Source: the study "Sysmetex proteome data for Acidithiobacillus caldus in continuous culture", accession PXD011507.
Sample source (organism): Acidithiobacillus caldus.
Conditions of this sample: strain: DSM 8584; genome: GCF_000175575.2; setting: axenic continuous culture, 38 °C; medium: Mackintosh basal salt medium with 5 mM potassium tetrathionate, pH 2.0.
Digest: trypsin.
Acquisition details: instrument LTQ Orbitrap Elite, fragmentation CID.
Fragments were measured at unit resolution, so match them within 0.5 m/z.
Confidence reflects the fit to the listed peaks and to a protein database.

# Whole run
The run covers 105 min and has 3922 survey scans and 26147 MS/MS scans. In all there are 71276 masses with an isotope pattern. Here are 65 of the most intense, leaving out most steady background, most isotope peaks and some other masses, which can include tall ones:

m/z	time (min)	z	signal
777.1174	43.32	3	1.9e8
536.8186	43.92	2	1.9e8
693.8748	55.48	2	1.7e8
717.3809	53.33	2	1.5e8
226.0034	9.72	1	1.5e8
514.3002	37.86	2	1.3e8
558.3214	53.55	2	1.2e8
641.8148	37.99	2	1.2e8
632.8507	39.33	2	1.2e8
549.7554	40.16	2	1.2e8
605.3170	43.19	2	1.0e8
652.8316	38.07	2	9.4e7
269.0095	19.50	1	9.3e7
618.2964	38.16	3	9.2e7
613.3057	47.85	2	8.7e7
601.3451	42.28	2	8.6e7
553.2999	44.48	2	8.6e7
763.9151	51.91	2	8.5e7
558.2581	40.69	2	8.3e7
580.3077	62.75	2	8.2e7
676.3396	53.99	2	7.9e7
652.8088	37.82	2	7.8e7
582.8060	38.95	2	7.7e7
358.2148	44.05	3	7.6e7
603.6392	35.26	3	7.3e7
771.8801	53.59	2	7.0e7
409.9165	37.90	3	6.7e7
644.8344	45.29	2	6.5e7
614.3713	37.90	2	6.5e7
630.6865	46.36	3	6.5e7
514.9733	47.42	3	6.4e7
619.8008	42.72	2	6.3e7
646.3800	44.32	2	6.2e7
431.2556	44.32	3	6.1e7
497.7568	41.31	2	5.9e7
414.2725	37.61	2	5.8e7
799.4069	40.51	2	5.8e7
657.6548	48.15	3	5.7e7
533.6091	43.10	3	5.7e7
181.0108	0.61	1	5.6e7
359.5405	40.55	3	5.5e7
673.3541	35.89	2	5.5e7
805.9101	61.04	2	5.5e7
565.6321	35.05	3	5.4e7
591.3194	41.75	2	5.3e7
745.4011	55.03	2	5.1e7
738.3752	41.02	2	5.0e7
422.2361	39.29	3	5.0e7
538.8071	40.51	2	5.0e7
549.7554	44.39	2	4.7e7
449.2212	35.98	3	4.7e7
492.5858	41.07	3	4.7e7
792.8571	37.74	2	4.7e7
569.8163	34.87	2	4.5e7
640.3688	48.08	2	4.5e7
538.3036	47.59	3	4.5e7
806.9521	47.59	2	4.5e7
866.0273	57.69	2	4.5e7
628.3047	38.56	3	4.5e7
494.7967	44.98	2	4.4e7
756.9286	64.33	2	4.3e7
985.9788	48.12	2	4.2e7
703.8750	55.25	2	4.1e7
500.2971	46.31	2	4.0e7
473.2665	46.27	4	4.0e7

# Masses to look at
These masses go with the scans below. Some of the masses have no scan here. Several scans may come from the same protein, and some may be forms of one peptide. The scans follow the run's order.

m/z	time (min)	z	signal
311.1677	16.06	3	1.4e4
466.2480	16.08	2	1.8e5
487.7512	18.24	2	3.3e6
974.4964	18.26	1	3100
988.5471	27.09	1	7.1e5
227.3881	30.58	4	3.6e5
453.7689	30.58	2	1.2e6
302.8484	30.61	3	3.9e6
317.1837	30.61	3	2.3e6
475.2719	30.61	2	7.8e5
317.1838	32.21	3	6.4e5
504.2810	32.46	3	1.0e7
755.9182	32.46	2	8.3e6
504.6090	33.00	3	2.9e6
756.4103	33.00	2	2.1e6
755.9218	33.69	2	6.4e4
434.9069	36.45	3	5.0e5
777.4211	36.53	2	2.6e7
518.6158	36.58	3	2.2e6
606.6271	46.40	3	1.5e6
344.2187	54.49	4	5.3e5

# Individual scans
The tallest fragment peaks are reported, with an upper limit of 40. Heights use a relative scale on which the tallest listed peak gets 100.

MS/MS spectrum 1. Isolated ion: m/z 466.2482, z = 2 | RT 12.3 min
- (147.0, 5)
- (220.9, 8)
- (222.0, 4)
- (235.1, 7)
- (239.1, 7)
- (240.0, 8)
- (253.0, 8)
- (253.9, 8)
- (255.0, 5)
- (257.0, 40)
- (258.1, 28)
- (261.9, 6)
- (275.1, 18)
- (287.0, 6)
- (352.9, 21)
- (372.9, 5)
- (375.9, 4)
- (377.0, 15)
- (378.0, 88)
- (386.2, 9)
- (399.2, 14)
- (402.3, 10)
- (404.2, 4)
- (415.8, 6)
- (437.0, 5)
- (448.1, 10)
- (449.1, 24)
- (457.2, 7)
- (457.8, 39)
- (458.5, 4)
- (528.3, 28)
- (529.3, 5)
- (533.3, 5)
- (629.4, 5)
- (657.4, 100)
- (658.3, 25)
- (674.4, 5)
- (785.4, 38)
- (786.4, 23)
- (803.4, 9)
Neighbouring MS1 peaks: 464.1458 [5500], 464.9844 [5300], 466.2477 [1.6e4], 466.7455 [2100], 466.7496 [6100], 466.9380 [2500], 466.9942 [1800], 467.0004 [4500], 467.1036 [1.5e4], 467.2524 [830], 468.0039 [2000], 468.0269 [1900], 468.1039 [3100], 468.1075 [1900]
Leading candidate: RLEEEQK
How sure: 99%
Lower-ranked matches: none in contention
Protein: Co-chaperonin GroES (groES, A0A1E7YR33)
Interpreted peaks: y1 at 147.0; y2 at 275.1; y3-18 at 386.2; b3 at 399.2; y3 at 404.2; parent-18^2 at 457.2; b4 at 528.3; b4 iso1 at 529.3; y4 at 533.3; a5 at 629.4; b5 at 657.4; b5 iso1 at 658.3; b6 at 785.4; b6 iso1 at 786.4

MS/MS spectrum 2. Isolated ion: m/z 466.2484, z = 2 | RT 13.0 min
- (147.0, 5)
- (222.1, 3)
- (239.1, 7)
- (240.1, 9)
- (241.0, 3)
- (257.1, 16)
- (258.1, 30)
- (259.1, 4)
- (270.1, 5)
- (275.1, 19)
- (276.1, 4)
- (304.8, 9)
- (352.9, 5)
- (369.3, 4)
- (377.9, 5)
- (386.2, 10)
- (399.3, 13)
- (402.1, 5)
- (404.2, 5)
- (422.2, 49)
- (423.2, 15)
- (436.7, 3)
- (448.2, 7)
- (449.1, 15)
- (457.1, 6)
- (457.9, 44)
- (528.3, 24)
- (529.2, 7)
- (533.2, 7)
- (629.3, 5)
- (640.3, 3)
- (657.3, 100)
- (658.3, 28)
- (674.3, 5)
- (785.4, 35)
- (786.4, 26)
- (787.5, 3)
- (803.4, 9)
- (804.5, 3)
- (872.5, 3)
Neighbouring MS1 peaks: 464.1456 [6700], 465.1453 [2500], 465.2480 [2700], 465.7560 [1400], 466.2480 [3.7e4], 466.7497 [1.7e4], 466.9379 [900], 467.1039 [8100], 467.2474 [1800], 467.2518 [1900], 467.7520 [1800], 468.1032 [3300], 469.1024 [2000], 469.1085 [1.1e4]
Same precursor as scan 1. Recurring here: scan 1's b3, b4, b5, b6, y1, y2, y3 and y4.
Leading candidate: RLEEEQK
How sure: 99%
Lower-ranked matches: none in contention
Protein: Co-chaperonin GroES (groES, A0A1E7YR33)
Interpreted peaks: y1 at 147.0; y2-18 at 257.1; y2-17 or y4-18^2 at 258.1; b2 at 270.1; y2 at 275.1; y3-18 at 386.2; b3 at 399.3; y3 at 404.2; b4 at 528.3; b4 iso1 at 529.2; y4 at 533.2; a5 at 629.3; b5-17 at 640.3; b5 at 657.3; b5 iso1 at 658.3; b6 at 785.4

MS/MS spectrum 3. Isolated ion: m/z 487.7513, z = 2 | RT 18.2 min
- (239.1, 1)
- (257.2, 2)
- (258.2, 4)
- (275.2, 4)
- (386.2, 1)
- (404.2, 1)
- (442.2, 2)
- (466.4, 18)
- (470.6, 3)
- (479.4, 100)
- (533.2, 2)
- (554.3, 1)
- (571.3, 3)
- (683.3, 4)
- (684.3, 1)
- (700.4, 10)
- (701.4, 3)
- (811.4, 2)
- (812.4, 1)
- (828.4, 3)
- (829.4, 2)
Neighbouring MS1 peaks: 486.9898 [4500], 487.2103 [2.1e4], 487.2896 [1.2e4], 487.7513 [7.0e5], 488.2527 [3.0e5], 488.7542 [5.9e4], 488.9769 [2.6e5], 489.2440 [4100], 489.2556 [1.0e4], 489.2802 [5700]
Relative to scan 2, this peptide measures about 43.01 Da heavier. Shared peaks include that scan's y2 and y3. Moved by the same mass: scan 2's b3 to 442.2, b4 to 571.3, b5 to 700.4, b6 to 828.4.
Leading candidate: [+43.0058]-RLEEEQK
How sure: 85%
Lower-ranked matches: none in contention
Protein: Co-chaperonin GroES (groES, A0A1E7YR33)
Interpreted peaks: y2-18 at 257.2; y2 at 275.2; y3 at 404.2; b3 at 442.2; b4-17 at 554.3; b4 at 571.3; b5-17 at 683.3; b5-17 iso1 at 684.3; b5 at 700.4; b5 iso1 at 701.4; b6 at 828.4

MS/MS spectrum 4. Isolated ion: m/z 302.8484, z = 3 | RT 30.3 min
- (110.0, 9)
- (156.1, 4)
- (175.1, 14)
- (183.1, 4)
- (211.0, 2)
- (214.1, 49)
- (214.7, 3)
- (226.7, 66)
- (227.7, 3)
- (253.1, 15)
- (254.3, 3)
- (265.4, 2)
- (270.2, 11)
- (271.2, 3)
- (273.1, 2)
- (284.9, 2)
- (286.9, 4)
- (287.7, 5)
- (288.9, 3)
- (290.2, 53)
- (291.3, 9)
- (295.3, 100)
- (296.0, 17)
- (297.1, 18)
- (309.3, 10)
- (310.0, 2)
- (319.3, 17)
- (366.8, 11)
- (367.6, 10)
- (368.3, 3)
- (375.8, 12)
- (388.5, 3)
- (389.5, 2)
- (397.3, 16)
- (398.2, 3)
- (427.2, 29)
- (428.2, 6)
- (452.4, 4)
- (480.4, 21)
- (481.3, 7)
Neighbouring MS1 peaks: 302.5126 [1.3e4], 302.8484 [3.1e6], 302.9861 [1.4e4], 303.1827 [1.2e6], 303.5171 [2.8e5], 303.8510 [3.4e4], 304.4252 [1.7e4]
Leading candidate: LRPLHDR
How sure: 99%
Lower-ranked matches: none in contention
Protein: Co-chaperonin GroES (groES, A0A1E7YR33)
Interpreted peaks: imm(H) at 110.0; y1 at 175.1; y3^2 at 214.1; b2-17 at 253.1; b2 at 270.2; y2 at 290.2; parent-18^3 at 297.1; b5^2 at 309.3; y5^2 at 319.3; b6^2 at 366.8; y6^2 at 397.3; y3 at 427.2; y3 iso1 at 428.2; b4 at 480.4; b4 iso1 at 481.3

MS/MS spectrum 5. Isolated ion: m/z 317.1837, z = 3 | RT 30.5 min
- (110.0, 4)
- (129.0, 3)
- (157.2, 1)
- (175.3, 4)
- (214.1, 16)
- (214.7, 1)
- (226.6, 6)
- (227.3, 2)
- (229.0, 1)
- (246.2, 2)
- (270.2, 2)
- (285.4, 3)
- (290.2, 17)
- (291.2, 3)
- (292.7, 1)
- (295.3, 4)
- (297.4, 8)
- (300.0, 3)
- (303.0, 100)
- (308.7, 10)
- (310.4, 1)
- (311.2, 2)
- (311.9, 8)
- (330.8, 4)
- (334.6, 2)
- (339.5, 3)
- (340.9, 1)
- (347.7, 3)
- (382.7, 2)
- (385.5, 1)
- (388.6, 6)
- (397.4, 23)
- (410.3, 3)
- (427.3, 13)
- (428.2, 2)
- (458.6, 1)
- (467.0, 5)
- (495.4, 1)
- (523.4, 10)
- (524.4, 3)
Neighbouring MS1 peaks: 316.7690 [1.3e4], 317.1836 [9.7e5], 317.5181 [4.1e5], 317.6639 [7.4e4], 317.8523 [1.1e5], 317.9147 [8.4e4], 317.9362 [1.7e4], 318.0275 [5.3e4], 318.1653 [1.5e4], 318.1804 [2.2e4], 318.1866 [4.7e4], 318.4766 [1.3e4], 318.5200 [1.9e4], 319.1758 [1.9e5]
Relative to scan 4, the neutral mass is about 43.01 Da heavier. Shared peaks include scan 4's y1, y2, y3, y3^2 and y6^2. Shifted by that mass, divided by the ion's charge: that scan's b4 to 523.4, b5^2 to 330.8.
Leading candidate: [+43.0058]-LRPLHDR
How sure: 80%
Lower-ranked matches: none in contention
Protein: Co-chaperonin GroES (groES, A0A1E7YR33), if the peptide is right
Interpreted peaks: y1 at 175.3; y3^2 at 214.1; y2 at 290.2; b2-18 at 295.3; b5^2 at 330.8; y6^2 at 397.4; b3 at 410.3; y3 at 427.3; y3 iso1 at 428.2; b4 at 523.4; b4 iso1 at 524.4

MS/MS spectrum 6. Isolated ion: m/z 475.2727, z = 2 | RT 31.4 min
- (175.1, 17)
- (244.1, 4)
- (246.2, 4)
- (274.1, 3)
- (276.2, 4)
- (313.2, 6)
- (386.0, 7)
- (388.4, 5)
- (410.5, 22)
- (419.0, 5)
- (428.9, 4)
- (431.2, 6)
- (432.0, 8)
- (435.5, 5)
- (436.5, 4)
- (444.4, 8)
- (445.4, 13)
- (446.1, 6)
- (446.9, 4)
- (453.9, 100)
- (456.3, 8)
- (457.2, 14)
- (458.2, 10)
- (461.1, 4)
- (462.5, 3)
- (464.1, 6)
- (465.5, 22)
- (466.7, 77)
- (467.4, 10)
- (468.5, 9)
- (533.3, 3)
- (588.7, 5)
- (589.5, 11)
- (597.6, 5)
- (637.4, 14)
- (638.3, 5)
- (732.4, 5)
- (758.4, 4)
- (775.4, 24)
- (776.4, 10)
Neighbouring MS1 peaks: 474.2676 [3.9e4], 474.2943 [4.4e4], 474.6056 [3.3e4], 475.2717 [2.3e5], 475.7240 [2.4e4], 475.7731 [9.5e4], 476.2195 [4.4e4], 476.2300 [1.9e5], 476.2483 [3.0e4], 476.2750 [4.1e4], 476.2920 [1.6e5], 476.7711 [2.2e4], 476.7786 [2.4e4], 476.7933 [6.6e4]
Leading candidate: [+43.0058]-LRPLHDR
How sure: 80%
Lower-ranked matches: none in contention
Protein: Co-chaperonin GroES (groES, A0A1E7YR33), if the peptide is right
Interpreted peaks: y1 at 175.1; b2 at 313.2; parent-18^2 at 466.7; y5 at 637.4; y5 iso1 at 638.3; b6-17 at 758.4; b6 at 775.4

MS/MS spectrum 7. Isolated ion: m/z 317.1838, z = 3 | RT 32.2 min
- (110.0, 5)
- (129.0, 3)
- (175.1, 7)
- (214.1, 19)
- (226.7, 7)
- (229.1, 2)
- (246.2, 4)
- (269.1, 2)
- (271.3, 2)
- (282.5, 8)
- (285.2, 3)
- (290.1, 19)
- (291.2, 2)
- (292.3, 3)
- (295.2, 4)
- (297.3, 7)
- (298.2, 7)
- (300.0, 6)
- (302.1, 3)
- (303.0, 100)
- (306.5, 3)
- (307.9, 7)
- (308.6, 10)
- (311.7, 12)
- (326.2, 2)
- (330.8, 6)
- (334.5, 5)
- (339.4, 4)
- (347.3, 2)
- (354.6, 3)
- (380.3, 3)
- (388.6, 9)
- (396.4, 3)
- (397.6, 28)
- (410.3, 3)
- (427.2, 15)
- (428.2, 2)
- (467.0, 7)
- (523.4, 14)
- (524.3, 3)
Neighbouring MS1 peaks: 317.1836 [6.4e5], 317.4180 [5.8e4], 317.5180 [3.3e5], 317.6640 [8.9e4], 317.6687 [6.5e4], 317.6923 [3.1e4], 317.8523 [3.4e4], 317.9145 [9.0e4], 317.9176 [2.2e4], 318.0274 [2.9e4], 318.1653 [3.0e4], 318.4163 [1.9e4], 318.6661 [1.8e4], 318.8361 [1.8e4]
Relative to scan 4, the neutral mass is about 43.01 Da heavier. The peaks in common include scan 4's y1, y2, y3, y3^2 and y6^2. Shifted by that mass: that scan's b4 to 523.4.
Leading candidate: [+43.0058]-LRPLHDR
How sure: 85%
Lower-ranked matches: none in contention
Protein: Co-chaperonin GroES (groES, A0A1E7YR33)
Interpreted peaks: imm(H) at 110.0; y1 at 175.1; y3^2 at 214.1; a2 at 285.2; y2 at 290.1; y6^2 at 397.6; b3 at 410.3; y3 at 427.2; y3 iso1 at 428.2; b4 at 523.4; b4 iso1 at 524.3

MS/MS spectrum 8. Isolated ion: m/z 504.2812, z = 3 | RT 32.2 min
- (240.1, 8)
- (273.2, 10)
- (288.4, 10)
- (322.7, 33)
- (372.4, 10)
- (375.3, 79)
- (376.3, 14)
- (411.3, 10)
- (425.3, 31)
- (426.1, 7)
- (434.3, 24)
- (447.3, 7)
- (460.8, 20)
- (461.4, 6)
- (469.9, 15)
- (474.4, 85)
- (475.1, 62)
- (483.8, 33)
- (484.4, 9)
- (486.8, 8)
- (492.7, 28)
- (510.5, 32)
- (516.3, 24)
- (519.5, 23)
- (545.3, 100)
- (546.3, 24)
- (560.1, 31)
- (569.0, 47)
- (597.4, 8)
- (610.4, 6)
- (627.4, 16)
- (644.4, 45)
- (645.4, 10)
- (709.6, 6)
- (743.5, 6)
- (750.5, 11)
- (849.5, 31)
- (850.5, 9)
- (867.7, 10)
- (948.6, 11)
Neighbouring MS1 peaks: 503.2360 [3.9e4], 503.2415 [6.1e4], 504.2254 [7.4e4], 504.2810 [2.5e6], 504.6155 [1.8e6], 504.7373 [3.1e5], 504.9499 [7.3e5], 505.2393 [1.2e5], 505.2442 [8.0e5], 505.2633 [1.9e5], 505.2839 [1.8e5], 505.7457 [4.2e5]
Leading candidate: EKPVQGEVVAVGNGK
How sure: 99%
Lower-ranked matches: none in contention
Protein: Co-chaperonin GroES (groES, A0A1E7YR33)
Interpreted peaks: b2-18 at 240.1; y6^2 at 273.2; y7^2 at 322.7; y8^2 at 372.4; y4 at 375.3; y4 iso1 at 376.3; b8-18^2 at 425.3; b8^2 at 434.3; y14^3 at 461.4; y5 at 474.4; b9^2 at 483.8; b10-18^2 at 510.5; b10^2 at 519.5; y6 at 545.3; y6 iso1 at 546.3; b11-18^2 at 560.1; b11^2 at 569.0; b12^2 at 597.4; y13^2 at 627.4; y7 at 644.4; y7 iso1 at 645.4; y8 at 743.5; b7-18 at 750.5; b8 at 867.7; b9-18 at 948.6

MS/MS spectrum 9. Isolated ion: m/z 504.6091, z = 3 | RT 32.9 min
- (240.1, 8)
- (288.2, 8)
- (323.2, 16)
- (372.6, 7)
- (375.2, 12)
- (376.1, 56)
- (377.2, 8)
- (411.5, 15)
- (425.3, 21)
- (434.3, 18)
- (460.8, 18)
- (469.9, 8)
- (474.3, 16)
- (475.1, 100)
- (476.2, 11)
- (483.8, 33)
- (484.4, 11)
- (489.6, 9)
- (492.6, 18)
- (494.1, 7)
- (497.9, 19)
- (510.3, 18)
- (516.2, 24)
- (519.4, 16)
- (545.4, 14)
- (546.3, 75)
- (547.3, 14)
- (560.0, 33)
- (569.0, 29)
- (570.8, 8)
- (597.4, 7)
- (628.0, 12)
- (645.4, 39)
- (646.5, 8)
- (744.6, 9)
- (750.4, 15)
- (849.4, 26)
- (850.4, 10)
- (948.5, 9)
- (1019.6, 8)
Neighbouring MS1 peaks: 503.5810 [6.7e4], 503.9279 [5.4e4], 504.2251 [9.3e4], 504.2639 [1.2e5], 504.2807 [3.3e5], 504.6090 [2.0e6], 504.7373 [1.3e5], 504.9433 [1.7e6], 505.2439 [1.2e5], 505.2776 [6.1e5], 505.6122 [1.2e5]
Against scan 8, this peptide measures about 0.98 Da heavier. Shared peaks include scan 8's b8^2, b9^2, b10^2, b11^2, b12^2, y7^2 and y8^2.
Leading candidate: EKPVQGEVVAVGN[+0.9840]GK
How sure: 95%
Lower-ranked matches: none in contention
Protein: Co-chaperonin GroES (groES, A0A1E7YR33)
Interpreted peaks: b2-18 at 240.1; y7^2 at 323.2; y8^2 at 372.6; y4 at 376.1; y4 iso1 at 377.2; b8-18^2 at 425.3; b8^2 at 434.3; y5 at 475.1; y5 iso1 at 476.2; b9^2 at 483.8; b10-18^2 at 510.3; b10^2 at 519.4; y6 at 546.3; y6 iso1 at 547.3; b11-18^2 at 560.0; b11^2 at 569.0; b12^2 at 597.4; y13^2 at 628.0; y7 at 645.4; y7 iso1 at 646.5; y8 at 744.6; b7-18 at 750.4; b8-18 at 849.4; b8-18 iso1 at 850.4; b9-18 at 948.5; b10-18 at 1019.6

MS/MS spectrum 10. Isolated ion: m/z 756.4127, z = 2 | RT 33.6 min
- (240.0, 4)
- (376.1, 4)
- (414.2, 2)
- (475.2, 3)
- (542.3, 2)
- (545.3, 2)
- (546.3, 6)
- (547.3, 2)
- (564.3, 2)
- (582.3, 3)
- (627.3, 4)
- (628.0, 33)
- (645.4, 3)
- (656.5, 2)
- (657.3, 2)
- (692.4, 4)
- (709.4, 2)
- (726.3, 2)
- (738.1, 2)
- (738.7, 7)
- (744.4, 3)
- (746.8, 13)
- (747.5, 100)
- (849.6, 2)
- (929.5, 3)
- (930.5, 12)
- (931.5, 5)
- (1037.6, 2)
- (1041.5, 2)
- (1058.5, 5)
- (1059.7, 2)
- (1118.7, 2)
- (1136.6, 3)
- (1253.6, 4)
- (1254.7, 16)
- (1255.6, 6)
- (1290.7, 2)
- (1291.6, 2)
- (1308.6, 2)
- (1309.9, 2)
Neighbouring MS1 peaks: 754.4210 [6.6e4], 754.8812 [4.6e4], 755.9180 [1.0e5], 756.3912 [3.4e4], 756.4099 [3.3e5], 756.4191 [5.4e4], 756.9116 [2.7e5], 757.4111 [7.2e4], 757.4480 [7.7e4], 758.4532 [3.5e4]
The same neutral mass as scan 9, at another charge. Shared peaks include that scan's y4, y5, y6, y7, y8 and y13^2.
Leading candidate: EKPVQGEVVAVGN[+0.9840]GK
How sure: 98%
Lower-ranked matches: none in contention
Protein: Co-chaperonin GroES (groES, A0A1E7YR33)
Interpreted peaks: b2-18 at 240.0; y4 at 376.1; y5 at 475.2; y6 at 546.3; y6 iso1 at 547.3; b5-18 at 564.3; b5 at 582.3; y7-18 at 627.3; y13^2 at 628.0; y7 at 645.4; y8 at 744.4; parent-18^2 at 747.5; y10 at 930.5; y10 iso1 at 931.5; b10 at 1037.6; y11-17 at 1041.5; y11 at 1058.5; y11 iso1 at 1059.7; b11 at 1136.6; y13 at 1254.7; y13 iso1 at 1255.6; b13-18 at 1290.7; b13-17 at 1291.6; b13 at 1308.6

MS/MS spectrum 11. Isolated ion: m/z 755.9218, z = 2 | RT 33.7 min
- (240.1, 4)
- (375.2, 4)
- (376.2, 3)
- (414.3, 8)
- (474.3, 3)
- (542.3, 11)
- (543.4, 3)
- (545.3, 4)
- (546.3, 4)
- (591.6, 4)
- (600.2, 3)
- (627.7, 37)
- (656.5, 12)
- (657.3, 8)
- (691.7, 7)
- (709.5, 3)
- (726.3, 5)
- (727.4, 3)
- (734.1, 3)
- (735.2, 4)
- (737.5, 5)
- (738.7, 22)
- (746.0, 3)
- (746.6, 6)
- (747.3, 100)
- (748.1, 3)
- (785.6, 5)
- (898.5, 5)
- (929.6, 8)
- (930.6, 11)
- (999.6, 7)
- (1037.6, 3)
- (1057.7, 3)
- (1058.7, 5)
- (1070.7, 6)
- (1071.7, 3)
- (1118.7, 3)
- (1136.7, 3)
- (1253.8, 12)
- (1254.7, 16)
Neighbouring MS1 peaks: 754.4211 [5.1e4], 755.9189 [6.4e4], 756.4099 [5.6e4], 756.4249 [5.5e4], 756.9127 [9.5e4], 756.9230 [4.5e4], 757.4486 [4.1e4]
The same neutral mass as scan 8, in a different charge state. Shared peaks include that scan's y4, y5, y6 and y13^2.
Leading candidate: EKPVQGEVVAVGNGK
How sure: 99%
Lower-ranked matches: none in contention
Protein: Co-chaperonin GroES (groES, A0A1E7YR33)
Interpreted peaks: b2-18 at 240.1; y4 at 375.2; y5 at 474.3; y6 at 545.3; y13^2 at 627.7; y14^2 at 691.7; parent-18^2 at 747.3; y10 at 929.6; b10 at 1037.6; y11 at 1057.7; b11-18 at 1118.7; b11 at 1136.7; y13 at 1253.8

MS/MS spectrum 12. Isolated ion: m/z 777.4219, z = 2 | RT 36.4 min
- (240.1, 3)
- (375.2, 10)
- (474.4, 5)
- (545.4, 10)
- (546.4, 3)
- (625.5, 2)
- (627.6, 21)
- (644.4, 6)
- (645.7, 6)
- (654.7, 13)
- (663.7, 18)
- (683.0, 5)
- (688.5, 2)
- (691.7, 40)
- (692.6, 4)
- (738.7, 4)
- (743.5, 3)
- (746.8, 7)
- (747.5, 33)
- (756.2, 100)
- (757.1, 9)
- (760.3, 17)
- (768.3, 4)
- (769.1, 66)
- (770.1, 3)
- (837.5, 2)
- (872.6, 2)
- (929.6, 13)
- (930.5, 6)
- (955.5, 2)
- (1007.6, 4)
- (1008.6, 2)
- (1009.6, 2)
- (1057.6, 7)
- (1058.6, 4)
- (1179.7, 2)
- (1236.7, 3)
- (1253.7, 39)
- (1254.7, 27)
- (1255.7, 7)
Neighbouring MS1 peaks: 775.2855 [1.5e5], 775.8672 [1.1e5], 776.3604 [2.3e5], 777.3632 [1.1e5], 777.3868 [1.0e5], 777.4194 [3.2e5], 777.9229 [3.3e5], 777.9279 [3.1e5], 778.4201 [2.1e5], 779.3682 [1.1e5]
Compared with scan 11, the neutral mass is about 43.00 Da heavier. The peaks in common include that scan's y4, y5, y6, y10, y11, y13, y13^2 and y14^2. Shifted by that mass: that scan's b11 to 1179.7.
Leading candidate: [+43.0058]-EKPVQGEVVAVGNGK
How sure: 85%
Lower-ranked matches: none in contention
Protein: Co-chaperonin GroES (groES, A0A1E7YR33)
Interpreted peaks: y4 at 375.2; y5 at 474.4; y6 at 545.4; y6 iso1 at 546.4; b5 at 625.5; y13^2 at 627.6; y7 at 644.4; y14^2 at 691.7; y8 at 743.5; y9 at 872.6; y10 at 929.6; y10 iso1 at 930.5; b9 at 1009.6; y11 at 1057.6; y11 iso1 at 1058.6; b11 at 1179.7; y13 at 1253.7; y13 iso1 at 1254.7

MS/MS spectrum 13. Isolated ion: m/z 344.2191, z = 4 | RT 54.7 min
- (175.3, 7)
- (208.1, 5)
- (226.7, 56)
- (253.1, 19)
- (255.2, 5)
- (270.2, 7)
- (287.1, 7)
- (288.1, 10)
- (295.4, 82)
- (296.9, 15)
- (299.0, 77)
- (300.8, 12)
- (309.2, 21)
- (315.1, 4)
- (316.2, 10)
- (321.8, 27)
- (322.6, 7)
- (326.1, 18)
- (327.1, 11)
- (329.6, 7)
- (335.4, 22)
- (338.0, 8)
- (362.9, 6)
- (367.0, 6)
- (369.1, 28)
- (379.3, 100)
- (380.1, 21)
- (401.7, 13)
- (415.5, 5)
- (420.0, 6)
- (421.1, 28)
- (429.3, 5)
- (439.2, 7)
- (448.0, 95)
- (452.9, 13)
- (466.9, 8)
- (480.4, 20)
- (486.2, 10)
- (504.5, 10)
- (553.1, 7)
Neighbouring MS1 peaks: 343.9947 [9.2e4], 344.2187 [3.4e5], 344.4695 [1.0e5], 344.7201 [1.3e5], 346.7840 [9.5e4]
Against scan 4, this peptide measures about 467.32 Da heavier. Recurring here: that scan's b4 and b5^2. Shifted by that mass, divided by the ion's charge: scan 4's y3^2 to 448.0 (y7^2 here).
Leading candidate: LRPLHDRVVIR
How sure: 99%
Lower-ranked matches: none in contention
Protein: Co-chaperonin GroES (groES, A0A1E7YR33)
Interpreted peaks: b2-17 or y6^3 at 253.1; y2 at 288.1; y7^3 at 299.0; b5^2 at 309.2; y5^2 at 321.8; y9^3 or y3-18 at 369.1; y6^2 at 379.3; y10^3 at 421.1; y7^2 at 448.0; b4 at 480.4; y4 at 486.2; y8^2 at 504.5

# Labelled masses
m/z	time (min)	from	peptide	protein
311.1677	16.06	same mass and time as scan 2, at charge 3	RLEEEQK	groES
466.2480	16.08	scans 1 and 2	RLEEEQK	groES
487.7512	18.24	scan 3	[+43.0058]-RLEEEQK	groES
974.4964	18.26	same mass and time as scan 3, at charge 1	[+43.0058]-RLEEEQK	groES
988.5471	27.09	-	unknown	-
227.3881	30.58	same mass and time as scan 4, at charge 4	LRPLHDR	groES
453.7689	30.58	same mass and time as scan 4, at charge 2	LRPLHDR	groES
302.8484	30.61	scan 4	LRPLHDR	groES
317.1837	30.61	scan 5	[+43.0058]-LRPLHDR (uncertain)	groES, if the peptide is right
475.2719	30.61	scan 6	[+43.0058]-LRPLHDR (uncertain)	groES, if the peptide is right
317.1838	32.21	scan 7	[+43.0058]-LRPLHDR	groES
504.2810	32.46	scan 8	EKPVQGEVVAVGNGK	groES
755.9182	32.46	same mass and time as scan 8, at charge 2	EKPVQGEVVAVGNGK	groES
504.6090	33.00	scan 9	EKPVQGEVVAVGN[+0.9840]GK	groES
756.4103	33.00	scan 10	EKPVQGEVVAVGN[+0.9840]GK	groES
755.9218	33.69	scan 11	EKPVQGEVVAVGNGK	groES
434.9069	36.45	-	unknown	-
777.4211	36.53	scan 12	[+43.0058]-EKPVQGEVVAVGNGK	groES
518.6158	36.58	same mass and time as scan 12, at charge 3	[+43.0058]-EKPVQGEVVAVGNGK	groES
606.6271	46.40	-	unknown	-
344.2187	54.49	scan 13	LRPLHDRVVIR	groES

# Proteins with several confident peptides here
- Scans 1, 2, 3, 4, 7, 8, 9, 10, 11, 12 and 13: 4 peptides of Co-chaperonin GroES (groES, A0A1E7YR33). These scans cover residues 3-20 and 33-47 of its 96 residues. Scans 5 and 6 may belong here too.